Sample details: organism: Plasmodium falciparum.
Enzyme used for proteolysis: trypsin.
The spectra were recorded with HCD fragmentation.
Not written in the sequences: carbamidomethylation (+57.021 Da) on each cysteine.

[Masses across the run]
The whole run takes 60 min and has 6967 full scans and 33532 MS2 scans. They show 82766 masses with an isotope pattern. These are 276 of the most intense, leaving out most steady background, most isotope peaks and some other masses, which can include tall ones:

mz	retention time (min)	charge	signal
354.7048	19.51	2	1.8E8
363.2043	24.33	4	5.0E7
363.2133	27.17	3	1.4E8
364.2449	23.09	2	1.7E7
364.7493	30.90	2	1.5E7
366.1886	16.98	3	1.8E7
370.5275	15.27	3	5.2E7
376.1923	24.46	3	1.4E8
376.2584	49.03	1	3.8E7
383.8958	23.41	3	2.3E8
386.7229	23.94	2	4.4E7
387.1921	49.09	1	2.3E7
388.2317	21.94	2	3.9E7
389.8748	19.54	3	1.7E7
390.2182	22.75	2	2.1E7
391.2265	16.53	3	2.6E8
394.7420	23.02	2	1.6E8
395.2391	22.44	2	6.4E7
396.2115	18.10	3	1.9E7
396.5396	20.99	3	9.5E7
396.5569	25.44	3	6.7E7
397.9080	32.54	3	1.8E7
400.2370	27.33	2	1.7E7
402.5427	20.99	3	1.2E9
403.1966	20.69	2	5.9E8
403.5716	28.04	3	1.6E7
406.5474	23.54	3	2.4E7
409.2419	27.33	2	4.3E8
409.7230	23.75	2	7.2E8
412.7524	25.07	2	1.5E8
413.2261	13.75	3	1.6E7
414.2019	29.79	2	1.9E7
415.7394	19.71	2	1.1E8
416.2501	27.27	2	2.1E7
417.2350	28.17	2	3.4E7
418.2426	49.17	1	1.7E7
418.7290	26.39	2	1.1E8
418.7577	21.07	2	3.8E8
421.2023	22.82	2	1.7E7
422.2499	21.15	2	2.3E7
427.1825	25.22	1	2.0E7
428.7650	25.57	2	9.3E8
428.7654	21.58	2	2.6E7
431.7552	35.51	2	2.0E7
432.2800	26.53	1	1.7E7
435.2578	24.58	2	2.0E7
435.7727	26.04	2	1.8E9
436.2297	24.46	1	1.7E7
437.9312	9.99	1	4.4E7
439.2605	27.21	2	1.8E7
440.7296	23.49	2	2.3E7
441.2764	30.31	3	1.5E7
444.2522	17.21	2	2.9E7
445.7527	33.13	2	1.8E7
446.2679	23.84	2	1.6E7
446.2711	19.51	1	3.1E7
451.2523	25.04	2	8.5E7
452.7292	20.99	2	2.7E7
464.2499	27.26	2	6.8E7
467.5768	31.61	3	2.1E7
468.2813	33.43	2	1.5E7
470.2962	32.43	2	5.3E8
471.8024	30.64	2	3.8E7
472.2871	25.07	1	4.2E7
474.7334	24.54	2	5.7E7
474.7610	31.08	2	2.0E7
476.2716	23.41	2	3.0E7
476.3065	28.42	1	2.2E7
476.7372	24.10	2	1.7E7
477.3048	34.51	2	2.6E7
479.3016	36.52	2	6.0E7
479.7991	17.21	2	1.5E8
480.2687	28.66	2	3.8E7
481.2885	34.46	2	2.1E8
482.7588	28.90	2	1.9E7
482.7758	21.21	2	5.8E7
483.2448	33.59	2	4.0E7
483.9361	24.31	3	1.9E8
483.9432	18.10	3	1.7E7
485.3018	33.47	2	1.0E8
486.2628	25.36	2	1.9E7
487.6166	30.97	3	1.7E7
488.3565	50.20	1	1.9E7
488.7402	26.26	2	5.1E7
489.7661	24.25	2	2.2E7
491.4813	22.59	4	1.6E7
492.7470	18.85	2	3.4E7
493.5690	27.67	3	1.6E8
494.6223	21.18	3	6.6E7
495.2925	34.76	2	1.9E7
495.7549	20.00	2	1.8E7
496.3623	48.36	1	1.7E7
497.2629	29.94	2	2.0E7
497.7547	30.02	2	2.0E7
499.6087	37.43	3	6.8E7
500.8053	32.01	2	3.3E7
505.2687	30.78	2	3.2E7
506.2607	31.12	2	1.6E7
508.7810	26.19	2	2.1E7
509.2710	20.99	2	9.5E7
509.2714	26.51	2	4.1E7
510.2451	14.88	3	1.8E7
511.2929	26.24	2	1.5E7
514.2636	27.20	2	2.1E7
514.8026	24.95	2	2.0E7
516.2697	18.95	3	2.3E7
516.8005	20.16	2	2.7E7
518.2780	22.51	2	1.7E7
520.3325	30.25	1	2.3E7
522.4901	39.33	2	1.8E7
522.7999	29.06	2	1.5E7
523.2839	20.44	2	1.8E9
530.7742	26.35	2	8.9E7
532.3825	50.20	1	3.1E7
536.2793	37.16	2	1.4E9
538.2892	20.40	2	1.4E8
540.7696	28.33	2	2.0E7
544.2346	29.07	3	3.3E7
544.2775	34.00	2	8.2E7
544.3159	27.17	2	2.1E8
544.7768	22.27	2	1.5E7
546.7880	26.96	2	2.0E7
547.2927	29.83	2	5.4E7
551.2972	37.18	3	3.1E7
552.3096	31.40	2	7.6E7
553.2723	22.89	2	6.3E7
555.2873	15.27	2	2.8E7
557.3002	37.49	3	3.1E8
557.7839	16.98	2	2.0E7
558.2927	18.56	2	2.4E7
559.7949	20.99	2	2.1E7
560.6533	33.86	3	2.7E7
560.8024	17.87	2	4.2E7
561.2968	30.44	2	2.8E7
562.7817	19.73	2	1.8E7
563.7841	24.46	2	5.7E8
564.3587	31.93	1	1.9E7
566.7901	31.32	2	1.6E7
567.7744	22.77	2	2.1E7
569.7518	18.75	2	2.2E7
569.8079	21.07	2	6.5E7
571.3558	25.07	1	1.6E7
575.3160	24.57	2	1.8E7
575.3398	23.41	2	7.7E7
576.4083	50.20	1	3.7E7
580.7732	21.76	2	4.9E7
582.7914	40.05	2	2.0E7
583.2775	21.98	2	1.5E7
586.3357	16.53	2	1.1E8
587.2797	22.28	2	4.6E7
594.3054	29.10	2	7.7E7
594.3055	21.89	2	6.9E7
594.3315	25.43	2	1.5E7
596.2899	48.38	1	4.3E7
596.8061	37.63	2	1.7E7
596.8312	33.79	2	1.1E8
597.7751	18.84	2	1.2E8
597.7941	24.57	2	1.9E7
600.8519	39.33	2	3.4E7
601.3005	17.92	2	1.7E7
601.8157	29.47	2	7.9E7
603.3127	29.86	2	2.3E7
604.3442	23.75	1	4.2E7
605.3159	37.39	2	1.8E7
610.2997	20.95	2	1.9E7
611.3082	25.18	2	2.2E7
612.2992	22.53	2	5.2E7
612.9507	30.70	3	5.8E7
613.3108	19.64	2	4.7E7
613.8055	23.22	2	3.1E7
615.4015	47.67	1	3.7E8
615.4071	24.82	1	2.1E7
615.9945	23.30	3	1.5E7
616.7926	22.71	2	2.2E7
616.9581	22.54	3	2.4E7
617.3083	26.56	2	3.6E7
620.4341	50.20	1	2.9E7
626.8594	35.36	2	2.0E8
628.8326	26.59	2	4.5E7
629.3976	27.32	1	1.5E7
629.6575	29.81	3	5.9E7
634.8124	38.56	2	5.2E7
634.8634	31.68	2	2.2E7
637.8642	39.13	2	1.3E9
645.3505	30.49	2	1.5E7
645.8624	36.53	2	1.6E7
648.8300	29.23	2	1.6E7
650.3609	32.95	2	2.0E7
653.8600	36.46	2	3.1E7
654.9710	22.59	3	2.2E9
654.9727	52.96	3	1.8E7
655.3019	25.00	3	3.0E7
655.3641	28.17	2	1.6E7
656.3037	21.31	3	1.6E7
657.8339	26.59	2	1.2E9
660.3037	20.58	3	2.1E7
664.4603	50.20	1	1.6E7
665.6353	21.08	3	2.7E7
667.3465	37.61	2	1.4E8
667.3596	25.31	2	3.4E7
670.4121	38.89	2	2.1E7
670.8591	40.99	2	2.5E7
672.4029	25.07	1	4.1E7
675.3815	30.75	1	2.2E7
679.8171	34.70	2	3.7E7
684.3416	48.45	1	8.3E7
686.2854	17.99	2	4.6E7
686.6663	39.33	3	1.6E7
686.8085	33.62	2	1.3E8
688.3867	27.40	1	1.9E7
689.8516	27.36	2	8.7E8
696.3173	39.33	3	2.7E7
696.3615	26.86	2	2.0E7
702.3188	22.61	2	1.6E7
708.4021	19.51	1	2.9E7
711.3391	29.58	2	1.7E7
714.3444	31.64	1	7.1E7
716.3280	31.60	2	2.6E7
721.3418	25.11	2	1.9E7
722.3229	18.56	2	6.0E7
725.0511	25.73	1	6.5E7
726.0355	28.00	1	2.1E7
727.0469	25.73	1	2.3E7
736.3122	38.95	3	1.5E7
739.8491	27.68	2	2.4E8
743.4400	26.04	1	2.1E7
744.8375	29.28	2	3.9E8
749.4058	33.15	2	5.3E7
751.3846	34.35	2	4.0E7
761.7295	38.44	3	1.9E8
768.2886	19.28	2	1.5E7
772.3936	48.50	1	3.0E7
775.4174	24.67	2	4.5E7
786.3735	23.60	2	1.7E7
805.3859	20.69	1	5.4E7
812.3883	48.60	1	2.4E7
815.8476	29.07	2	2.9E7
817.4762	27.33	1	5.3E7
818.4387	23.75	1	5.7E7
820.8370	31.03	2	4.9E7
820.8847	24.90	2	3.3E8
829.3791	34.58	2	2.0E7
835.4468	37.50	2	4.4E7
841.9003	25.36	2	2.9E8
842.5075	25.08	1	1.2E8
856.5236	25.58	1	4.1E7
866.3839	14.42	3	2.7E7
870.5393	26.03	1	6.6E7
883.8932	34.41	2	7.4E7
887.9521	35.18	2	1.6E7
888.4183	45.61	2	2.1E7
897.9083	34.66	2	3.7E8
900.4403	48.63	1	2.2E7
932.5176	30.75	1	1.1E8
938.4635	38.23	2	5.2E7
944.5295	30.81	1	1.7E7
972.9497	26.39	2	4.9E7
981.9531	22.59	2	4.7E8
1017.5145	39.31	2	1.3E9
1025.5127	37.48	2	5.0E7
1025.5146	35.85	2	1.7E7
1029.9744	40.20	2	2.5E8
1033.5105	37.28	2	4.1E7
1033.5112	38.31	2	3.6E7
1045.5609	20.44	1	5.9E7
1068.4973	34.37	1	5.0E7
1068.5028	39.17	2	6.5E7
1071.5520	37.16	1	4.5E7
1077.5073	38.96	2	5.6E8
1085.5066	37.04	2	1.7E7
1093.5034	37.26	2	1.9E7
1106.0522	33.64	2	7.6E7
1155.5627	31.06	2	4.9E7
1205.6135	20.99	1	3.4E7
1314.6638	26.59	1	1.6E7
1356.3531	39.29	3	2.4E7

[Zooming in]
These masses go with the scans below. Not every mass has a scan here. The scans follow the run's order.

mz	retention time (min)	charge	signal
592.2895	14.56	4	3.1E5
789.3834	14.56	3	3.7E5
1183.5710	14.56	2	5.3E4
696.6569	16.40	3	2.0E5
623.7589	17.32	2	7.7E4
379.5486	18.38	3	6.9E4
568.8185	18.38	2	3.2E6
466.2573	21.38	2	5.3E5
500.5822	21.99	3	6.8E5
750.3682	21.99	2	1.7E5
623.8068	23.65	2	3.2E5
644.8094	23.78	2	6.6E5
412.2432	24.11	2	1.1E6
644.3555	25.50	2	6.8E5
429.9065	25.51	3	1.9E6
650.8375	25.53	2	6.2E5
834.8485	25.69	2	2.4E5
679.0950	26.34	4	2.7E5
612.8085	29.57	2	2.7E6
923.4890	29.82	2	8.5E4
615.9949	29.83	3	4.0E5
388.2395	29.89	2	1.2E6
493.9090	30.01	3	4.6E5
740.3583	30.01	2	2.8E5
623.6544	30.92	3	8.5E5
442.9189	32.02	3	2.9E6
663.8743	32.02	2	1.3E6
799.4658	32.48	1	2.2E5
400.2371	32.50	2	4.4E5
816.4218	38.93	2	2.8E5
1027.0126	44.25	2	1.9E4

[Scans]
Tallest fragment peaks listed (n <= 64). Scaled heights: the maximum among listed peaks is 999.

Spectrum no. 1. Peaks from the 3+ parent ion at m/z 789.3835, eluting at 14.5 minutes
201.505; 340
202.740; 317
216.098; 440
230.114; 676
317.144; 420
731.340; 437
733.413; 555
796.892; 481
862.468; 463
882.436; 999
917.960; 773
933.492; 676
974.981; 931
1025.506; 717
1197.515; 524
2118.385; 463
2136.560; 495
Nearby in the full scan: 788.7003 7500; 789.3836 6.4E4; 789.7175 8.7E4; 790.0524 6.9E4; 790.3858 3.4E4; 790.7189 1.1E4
Ions assigned: 882.436 y18++, 974.981 y20++, 917.960 y19++, 1025.506 y21++, 230.114 b3, 933.492 y10, 733.413 y8, 862.468 y9, 216.098 internal TN, 317.144 b4
Best match: TGASTNAATNKGQCAAEGATKGATK
Assignment confidence: fairly high

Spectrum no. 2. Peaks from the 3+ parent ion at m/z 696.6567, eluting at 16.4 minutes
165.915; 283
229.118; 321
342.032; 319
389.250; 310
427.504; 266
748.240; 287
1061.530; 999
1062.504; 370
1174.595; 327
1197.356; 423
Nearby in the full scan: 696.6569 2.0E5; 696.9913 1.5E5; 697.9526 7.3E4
Ions assigned: 1061.530 y9, 1174.595 y10, 229.118 b2, 389.250 y3
Best match: IDNNNDNNISNDENINKK
Assignment confidence: low

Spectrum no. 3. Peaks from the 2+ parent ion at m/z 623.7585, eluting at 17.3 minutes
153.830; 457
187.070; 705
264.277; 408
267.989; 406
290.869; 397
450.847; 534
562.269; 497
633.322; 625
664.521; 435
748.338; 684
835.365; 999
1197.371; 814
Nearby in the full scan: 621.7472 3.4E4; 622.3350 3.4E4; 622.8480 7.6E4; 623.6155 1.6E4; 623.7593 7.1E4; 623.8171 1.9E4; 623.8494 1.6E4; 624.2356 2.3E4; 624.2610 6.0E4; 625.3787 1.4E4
Ions assigned: 835.365 y7, 187.070 internal GE, 748.338 y6, 633.322 y5, 562.269 y4
Best match: (pyro)-QNGESDACLNR
Assignment confidence: fairly high

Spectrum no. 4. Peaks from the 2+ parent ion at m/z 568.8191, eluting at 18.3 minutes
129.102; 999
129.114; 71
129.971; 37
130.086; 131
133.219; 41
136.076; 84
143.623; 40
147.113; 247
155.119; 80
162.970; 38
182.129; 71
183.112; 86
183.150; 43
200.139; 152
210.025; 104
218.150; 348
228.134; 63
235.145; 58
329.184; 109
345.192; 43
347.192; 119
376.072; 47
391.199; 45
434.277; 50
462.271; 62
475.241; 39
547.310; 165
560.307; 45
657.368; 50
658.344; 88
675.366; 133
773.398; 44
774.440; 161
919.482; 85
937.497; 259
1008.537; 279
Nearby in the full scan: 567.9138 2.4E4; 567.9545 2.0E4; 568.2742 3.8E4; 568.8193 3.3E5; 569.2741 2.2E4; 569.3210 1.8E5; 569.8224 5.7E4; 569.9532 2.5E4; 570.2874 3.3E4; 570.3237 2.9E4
Ions assigned: 129.102 y1-H2O, 218.150 y2, 1008.537 y9, 937.497 y8, 147.113 y1, 547.310 y5, 774.440 y7, 200.139 b2, 675.366 y6, 130.086 y1-NH3, 347.192 y3, 329.184 y3-H2O, 658.344 y6-NH3, 183.112 b2-NH3, 919.482 b8, 136.076 imm. Y, 182.129 b2-H2O, 228.134 internal VQ, 462.271 b4, 434.277 a4, 560.307 precursor-NH3++, 391.199 internal YVQ, 345.192 b3-H2O
Best match: KAYVQSIEAK
Assignment confidence: high

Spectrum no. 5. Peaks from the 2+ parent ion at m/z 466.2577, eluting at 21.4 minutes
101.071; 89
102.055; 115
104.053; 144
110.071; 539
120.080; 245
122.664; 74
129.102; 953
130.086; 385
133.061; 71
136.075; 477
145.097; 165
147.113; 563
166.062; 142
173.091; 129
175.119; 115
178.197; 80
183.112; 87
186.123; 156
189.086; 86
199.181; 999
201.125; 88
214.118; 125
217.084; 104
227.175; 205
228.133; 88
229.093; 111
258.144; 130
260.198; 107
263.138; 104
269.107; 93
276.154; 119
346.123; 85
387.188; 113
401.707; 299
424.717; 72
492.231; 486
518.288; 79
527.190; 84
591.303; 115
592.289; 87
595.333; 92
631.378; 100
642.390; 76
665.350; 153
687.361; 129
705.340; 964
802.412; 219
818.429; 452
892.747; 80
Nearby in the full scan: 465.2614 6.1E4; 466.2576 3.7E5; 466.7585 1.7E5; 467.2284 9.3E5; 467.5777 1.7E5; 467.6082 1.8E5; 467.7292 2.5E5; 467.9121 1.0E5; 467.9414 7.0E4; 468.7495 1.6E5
Ions assigned: 199.181 a2, 705.340 y6, 129.102 y1-H2O, 147.113 y1, 492.231 y4, 818.429 y7, 130.086 y1-NH3, 227.175 b2, 186.123 internal NV-CO, 258.144 y2-H2O, 214.118 internal NV, 276.154 y2, 591.303 y5, 102.055 imm. E, 387.188 y3-H2O, 217.084 internal SE, 228.133 internal LN, 189.086 internal SE-CO, 346.123 internal SEE
Best match: LLNVSEEK
Assignment confidence: high

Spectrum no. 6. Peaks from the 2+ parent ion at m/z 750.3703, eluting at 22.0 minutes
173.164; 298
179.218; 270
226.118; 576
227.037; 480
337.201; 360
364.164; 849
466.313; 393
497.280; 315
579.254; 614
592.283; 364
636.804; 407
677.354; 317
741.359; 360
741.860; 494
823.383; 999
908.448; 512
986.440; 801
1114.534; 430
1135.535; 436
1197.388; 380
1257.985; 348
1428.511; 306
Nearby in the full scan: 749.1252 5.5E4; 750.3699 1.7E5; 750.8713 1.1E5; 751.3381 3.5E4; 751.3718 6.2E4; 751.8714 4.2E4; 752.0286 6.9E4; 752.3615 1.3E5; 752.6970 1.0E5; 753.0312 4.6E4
Ions assigned: 823.383 y7, 364.164 y3, 986.440 y8, 579.254 y5, 741.860 precursor-NH3++, 1114.534 y9, 741.359 precursor-H2O++, 677.354 b6
Best match: ISANKYMITNCGK
Assignment confidence: fairly high

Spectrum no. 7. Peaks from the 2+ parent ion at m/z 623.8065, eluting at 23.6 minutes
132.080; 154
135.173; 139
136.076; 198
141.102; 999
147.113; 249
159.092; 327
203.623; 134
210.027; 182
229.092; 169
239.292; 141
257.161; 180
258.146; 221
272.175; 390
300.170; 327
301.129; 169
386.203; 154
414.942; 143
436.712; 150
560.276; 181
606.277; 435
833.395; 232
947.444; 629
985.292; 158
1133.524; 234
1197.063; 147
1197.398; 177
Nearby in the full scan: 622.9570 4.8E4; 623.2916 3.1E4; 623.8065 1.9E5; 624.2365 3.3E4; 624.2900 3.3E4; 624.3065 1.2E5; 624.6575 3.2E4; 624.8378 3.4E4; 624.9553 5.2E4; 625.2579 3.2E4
Ions assigned: 947.444 y8, 606.277 y5, 272.175 a2, 300.170 b2, 159.092 imm. W, 147.113 y1, 1133.524 y9, 833.395 y7, 258.146 y2-NH3, 257.161 y2-H2O, 301.129 internal WN, 229.092 internal NN, 386.203 y3-H2O
Best match: IWNNLSDEQK
Assignment confidence: high

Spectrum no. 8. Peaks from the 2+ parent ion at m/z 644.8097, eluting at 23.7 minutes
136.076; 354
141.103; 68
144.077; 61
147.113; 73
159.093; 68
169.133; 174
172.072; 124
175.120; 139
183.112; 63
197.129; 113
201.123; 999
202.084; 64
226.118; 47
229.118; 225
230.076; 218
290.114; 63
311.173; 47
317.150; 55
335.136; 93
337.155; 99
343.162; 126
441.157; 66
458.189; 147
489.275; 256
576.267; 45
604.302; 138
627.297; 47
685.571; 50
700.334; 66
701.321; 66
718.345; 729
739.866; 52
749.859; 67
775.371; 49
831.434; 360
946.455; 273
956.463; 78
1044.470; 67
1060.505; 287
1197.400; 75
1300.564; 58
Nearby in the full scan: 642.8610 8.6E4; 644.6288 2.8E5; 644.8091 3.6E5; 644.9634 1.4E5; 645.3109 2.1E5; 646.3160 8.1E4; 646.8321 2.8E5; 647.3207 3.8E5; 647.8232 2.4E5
Ions assigned: 201.123 a2, 718.345 y6, 831.434 y7, 1060.505 y9, 946.455 y8, 489.275 y4, 229.118 b2, 230.076 internal ND, 458.189 b4, 175.120 y1, 604.302 y5, 343.162 b3, 701.321 y6-NH3, 700.334 y6-H2O, 441.157 b4-NH3, 202.084 internal SN
Best match: DLNDINDSNIR
Assignment confidence: high

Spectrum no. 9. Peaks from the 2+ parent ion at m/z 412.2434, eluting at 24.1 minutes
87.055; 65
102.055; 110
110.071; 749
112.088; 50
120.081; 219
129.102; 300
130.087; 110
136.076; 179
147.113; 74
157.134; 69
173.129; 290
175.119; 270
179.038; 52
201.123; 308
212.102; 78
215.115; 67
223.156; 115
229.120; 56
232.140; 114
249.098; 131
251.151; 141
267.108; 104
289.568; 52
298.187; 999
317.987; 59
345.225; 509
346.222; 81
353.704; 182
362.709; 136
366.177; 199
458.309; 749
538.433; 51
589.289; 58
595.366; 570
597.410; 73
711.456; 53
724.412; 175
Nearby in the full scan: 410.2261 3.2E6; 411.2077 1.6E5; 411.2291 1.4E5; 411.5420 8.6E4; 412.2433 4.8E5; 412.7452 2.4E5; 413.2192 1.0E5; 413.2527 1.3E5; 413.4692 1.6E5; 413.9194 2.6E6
Ions assigned: 298.187 y5++, 110.071 imm. H, 458.309 y4, 595.366 y5, 345.225 y3, 201.123 a2, 175.119 y1, 366.177 b3, 353.704 y6-H2O++, 724.412 y6, 251.151 internal HL, 362.709 y6++, 249.098 internal EH-H2O, 223.156 internal HL-CO, 232.140 y2, 102.055 imm. E, 267.108 internal EH, 215.115 y2-NH3, 229.120 b2, 112.088 imm. R-NH3
Best match: VEHLLGR
Assignment confidence: medium
Other contenders: VEHLAVR [very low]
More than one sequence is compatible with the scan.

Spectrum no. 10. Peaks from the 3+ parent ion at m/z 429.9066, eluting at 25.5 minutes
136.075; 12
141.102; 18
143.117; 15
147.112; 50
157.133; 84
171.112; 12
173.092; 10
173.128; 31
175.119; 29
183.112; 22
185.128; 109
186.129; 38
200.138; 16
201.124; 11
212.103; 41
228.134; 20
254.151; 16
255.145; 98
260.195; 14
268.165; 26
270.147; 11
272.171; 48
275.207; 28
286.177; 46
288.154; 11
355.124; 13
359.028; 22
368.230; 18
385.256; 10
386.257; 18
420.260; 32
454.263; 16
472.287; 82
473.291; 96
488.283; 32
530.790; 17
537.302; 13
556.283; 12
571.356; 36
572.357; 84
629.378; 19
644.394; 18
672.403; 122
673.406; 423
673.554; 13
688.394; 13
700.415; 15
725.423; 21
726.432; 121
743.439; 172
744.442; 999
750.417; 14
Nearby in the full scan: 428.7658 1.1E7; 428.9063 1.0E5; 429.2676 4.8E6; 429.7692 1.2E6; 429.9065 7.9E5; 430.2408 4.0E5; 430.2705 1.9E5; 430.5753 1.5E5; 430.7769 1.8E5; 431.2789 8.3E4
Ions assigned: 147.112 y1, 275.207 y2, 228.134 b2, 530.790 y9++, 200.138 a2, 750.417 y6, 537.302 y4
Best match: INPNVNVFDKK
Assignment confidence: fairly high

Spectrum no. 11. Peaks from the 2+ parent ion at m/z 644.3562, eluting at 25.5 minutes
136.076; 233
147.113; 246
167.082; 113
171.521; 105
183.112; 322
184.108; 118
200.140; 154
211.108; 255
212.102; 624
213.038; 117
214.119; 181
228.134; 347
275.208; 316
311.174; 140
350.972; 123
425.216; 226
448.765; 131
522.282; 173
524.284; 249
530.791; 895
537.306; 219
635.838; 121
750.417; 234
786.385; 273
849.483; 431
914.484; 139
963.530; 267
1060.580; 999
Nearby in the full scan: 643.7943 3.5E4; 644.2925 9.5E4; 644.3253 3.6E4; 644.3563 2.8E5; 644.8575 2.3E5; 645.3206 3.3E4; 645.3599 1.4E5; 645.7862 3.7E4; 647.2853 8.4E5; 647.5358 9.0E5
Same neutral mass as scan 10, at another charge and at about the same time. The peaks in common include that scan's b2, y1, y2, y4, y6 and y9++.
Ions assigned: 1060.580 y9, 530.791 y9++, 212.102 internal NP, 849.483 y7, 228.134 b2, 275.208 y2, 963.530 y8, 211.108 b2-NH3, 524.284 internal PNVNV, 147.113 y1, 750.417 y6, 425.216 internal NPNV, 537.306 y4, 214.119 internal NV, 522.282 y9-NH3++, 200.140 a2, 311.174 internal PNV, 635.838 precursor-NH3++, 184.108 internal NP-CO
Best match: INPNVNVFDKK
Assignment confidence: high

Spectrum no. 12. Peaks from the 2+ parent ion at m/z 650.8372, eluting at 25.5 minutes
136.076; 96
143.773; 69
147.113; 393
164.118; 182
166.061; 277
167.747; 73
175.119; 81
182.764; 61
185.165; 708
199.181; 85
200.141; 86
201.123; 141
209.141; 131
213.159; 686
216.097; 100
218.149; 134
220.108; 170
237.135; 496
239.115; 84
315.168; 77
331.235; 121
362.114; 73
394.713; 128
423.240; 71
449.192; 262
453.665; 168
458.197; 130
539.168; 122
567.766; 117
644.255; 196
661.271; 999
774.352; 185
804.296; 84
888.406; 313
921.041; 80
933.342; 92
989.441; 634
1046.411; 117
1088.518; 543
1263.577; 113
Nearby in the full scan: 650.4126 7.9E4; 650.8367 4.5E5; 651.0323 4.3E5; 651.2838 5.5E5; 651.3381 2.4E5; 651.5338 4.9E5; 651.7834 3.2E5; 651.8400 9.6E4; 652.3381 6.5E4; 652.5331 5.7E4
Ions assigned: 661.271 y5, 185.165 a2, 213.159 b2, 989.441 y8, 1088.518 y9, 888.406 y7, 449.192 y3, 774.352 y6, 201.123 internal VT, 216.097 internal TN, 175.119 y1, 315.168 internal VTN
Best match: VIVTNLPDNCR
Assignment confidence: high

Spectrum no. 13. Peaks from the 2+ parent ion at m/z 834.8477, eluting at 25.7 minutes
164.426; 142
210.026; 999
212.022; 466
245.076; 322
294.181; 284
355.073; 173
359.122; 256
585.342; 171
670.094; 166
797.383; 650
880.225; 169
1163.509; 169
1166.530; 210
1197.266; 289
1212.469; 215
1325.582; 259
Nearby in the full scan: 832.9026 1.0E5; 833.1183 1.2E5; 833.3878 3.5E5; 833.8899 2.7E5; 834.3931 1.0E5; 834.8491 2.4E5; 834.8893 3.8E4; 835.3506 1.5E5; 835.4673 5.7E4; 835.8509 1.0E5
Ions assigned: 797.383 y6, 245.076 b2, 294.181 y2, 359.122 b3, 1163.509 y9
Best match: DENFDNHPENYFK
Assignment confidence: high

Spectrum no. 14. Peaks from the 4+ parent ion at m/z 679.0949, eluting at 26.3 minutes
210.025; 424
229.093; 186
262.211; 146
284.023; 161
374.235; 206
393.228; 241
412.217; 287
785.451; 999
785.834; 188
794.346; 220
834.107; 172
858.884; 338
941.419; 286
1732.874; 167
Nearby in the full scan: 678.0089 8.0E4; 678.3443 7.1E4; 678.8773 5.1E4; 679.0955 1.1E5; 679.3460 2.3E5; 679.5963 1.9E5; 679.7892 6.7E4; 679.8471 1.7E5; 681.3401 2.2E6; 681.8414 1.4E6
Ions assigned: 785.451 y7, 858.884 b15++, 412.217 internal VPTN, 393.228 y7++, 374.235 y3, 229.093 internal NN
Best match: KKEEGMDNTINNNNNIVPTNVVQK
Assignment confidence: low

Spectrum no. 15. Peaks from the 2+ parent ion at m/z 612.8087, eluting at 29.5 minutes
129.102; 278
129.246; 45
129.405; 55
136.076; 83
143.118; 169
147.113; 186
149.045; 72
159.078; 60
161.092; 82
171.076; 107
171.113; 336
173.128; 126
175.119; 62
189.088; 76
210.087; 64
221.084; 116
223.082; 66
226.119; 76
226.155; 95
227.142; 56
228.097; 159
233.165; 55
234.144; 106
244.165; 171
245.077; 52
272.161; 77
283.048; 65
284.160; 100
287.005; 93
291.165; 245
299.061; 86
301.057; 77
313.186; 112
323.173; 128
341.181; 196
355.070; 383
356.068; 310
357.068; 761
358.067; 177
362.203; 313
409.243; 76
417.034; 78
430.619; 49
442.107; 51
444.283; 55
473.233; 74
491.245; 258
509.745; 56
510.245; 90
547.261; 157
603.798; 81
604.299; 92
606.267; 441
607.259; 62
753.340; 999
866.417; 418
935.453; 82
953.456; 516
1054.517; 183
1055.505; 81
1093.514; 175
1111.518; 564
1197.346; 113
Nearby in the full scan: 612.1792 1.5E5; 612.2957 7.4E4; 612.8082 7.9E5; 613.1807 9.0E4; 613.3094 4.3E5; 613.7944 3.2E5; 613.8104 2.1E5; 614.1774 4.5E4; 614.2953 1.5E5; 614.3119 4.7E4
Ions assigned: 753.340 y7, 1111.518 y11, 953.456 y9, 606.267 y6, 866.417 y8, 171.113 b2, 362.203 y4, 129.102 y1-H2O, 491.245 y5, 291.165 y3, 341.181 b4-H2O, 147.113 y1, 1054.517 y10, 1093.514 y11-H2O, 244.165 a3, 143.118 a2, 547.261 y11-H2O++, 171.076 internal TS-H2O, 234.144 y2, 604.299 precursor-NH3++, 935.453 y9-H2O, 161.092 internal TS-CO, 603.798 precursor-H2O++, 272.161 b3, 189.088 internal TS, 473.233 y5-H2O, 245.077 internal DE
Best match: IGTSLFDEAGSK
Assignment confidence: high

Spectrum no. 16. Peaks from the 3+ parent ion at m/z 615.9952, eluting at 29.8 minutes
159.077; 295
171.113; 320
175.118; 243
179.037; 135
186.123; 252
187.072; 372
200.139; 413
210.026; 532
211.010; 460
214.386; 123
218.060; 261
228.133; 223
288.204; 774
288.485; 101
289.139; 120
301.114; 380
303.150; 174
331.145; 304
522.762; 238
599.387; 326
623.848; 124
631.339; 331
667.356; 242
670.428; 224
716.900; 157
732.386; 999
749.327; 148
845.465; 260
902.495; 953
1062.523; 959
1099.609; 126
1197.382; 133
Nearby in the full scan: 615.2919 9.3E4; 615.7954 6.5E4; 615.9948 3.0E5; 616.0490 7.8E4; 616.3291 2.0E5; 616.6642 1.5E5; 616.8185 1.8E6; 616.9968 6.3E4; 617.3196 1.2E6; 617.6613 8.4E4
Ions assigned: 301.114 b3, 187.072 b2, 599.387 y5, 159.077 a2, 667.356 y12++, 670.428 y6, 716.900 y13++, 1099.609 y10, 623.848 y11++
Best match: GENIVSFTAEQAPINKK
Assignment confidence: high

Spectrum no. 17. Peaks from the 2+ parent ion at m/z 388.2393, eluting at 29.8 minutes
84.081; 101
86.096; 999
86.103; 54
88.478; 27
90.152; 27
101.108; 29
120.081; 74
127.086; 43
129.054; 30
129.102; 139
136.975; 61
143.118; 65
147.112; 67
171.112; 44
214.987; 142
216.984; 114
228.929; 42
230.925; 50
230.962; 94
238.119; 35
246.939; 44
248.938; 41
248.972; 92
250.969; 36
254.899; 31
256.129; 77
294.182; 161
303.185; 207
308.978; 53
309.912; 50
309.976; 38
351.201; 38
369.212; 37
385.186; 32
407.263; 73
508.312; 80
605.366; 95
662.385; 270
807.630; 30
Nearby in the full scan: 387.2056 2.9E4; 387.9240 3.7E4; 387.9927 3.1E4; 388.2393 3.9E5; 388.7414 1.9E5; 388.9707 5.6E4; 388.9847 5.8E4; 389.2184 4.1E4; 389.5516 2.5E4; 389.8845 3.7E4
Ions assigned: 86.096 imm. L/I, 662.385 y6, 303.185 y5++, 294.182 y2, 129.102 y1-H2O, 84.081 imm. K-NH3, 605.366 y5, 508.312 y4, 256.129 internal GPT, 120.081 imm. F, 407.263 y3, 147.112 y1, 143.118 a2, 171.112 b2, 351.201 b4-H2O, 369.212 b4, 238.119 internal GPT-H2O, 101.108 imm. K
Best match: IGPTIFK
Assignment confidence: high

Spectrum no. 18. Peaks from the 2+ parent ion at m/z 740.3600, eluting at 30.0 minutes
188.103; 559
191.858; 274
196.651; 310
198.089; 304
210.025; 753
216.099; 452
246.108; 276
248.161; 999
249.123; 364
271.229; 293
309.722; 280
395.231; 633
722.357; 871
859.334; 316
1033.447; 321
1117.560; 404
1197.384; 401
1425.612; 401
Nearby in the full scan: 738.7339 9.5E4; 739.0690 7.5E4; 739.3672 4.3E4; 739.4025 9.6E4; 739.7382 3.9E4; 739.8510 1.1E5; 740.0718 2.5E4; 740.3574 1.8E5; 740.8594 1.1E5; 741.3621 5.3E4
Ions assigned: 248.161 y2, 395.231 y3, 188.103 a2, 216.099 b2, 1117.560 y9, 249.123 internal TF, 859.334 b7, 198.089 b2-H2O
Best match: NTFEDDHIIFTK
Assignment confidence: fairly high

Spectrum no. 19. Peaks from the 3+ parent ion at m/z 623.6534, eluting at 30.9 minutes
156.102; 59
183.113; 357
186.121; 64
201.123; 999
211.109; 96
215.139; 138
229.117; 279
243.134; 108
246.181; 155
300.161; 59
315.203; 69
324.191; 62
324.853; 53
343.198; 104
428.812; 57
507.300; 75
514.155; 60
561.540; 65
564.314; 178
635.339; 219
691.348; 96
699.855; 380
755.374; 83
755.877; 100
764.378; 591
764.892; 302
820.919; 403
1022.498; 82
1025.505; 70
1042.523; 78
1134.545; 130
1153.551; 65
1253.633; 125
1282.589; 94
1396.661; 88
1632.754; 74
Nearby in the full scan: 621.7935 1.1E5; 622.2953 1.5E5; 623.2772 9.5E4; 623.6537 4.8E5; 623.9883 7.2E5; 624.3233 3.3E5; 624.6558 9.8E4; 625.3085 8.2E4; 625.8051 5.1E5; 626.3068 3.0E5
Ions assigned: 201.123 a2, 764.378 y14++, 820.919 y15++, 699.855 y13++, 229.117 b2, 635.339 y12++, 564.314 y5, 246.181 y2, 215.139 internal LE-CO, 243.134 internal LE, 343.198 y3-NH3, 755.877 y14-NH3++, 691.348 y13-NH3++, 211.109 b2-H2O, 755.374 b14++, 1042.523 y10, 507.300 y4, 1025.505 y10-NH3, 324.191 b3-H2O
Best match: EVLEEARPGD(-h2o)NIGFNVK
Assignment confidence: medium

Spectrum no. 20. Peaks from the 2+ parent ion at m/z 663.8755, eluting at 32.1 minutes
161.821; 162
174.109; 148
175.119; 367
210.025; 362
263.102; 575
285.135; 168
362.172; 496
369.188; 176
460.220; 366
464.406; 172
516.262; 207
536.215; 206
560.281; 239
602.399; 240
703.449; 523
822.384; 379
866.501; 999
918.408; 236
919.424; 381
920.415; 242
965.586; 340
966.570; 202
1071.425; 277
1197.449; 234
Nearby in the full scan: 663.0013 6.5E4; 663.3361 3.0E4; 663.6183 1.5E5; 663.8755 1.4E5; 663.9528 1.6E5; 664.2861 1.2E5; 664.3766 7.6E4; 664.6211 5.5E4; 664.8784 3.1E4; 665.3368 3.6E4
Ions assigned: 866.501 y7, 263.102 b2, 703.449 y6, 362.172 b3, 175.119 y1, 965.586 y8, 602.399 y5
Best match: FDVVYTSVLKR
Assignment confidence: high

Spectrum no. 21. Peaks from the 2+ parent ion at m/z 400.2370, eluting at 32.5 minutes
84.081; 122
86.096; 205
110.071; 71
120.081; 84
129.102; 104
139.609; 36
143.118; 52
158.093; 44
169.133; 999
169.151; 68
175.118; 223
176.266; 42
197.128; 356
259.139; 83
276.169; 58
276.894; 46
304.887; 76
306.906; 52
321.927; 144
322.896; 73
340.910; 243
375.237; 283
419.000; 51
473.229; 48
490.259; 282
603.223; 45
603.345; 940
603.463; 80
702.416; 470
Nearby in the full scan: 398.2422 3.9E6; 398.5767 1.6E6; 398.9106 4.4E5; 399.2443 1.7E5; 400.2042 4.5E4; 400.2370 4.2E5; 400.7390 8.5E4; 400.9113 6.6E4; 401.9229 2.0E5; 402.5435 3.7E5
Ions assigned: 169.133 a2, 603.345 y5, 702.416 y6, 197.128 b2, 375.237 y3, 490.259 y4, 175.118 y1, 86.096 imm. L/I, 259.139 y2-NH3, 276.169 y2, 473.229 y4-NH3, 158.093 y1-NH3
Best match: PVIDVTR
Assignment confidence: high

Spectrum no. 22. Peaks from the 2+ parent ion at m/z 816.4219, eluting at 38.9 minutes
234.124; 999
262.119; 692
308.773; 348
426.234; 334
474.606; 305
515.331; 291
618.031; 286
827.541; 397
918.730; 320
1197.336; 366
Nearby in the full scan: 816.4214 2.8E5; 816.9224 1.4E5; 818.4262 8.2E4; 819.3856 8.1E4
Ions assigned: 234.124 a2, 262.119 b2, 827.541 y7
Best match: NFGGADNEIVQNILK
Assignment confidence: low

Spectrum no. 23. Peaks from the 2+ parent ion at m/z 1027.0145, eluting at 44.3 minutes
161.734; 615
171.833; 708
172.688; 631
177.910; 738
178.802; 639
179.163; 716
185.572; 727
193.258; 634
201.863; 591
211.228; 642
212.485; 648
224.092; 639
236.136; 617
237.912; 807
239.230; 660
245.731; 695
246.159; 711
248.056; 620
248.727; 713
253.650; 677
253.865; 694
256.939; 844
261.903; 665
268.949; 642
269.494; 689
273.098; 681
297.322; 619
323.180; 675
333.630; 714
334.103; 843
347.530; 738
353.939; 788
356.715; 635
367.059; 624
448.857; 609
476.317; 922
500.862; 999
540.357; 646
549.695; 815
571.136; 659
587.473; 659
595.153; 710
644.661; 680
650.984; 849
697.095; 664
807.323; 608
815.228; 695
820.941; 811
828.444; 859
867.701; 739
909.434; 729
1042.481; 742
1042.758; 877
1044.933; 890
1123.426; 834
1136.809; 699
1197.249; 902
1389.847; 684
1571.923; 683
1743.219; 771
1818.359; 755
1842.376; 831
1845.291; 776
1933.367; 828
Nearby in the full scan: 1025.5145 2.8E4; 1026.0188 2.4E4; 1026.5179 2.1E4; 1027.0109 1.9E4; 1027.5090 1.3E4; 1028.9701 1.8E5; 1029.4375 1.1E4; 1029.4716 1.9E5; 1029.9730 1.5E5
Ions assigned: -
Best match: unknown

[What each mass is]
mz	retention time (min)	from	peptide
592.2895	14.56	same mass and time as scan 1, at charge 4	TGASTNAATNKGQCAAEGATKGATK
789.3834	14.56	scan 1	TGASTNAATNKGQCAAEGATKGATK
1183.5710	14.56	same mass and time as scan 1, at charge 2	TGASTNAATNKGQCAAEGATKGATK
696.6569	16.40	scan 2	IDNNNDNNISNDENINKK (uncertain)
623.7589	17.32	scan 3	(pyro)-QNGESDACLNR
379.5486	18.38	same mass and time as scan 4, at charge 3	KAYVQSIEAK
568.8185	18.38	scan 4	KAYVQSIEAK
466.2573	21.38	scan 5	LLNVSEEK
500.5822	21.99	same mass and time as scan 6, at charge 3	ISANKYMITNCGK
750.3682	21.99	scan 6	ISANKYMITNCGK
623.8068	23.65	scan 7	IWNNLSDEQK
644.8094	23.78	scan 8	DLNDINDSNIR
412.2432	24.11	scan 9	VEHLLGR (uncertain)
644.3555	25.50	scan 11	INPNVNVFDKK
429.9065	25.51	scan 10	INPNVNVFDKK
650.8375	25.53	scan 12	VIVTNLPDNCR
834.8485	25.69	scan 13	DENFDNHPENYFK
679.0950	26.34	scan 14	KKEEGMDNTINNNNNIVPTNVVQK (uncertain)
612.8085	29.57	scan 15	IGTSLFDEAGSK
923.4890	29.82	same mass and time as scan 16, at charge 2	GENIVSFTAEQAPINKK
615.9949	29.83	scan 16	GENIVSFTAEQAPINKK
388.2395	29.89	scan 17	IGPTIFK
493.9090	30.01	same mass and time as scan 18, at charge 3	NTFEDDHIIFTK
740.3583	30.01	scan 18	NTFEDDHIIFTK
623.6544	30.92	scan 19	EVLEEARPGD(-h2o)NIGFNVK (uncertain)
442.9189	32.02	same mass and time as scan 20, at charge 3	FDVVYTSVLKR
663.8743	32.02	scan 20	FDVVYTSVLKR
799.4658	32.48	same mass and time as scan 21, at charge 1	PVIDVTR
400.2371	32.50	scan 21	PVIDVTR
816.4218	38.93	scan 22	NFGGADNEIVQNILK (uncertain)
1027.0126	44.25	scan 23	unlabelled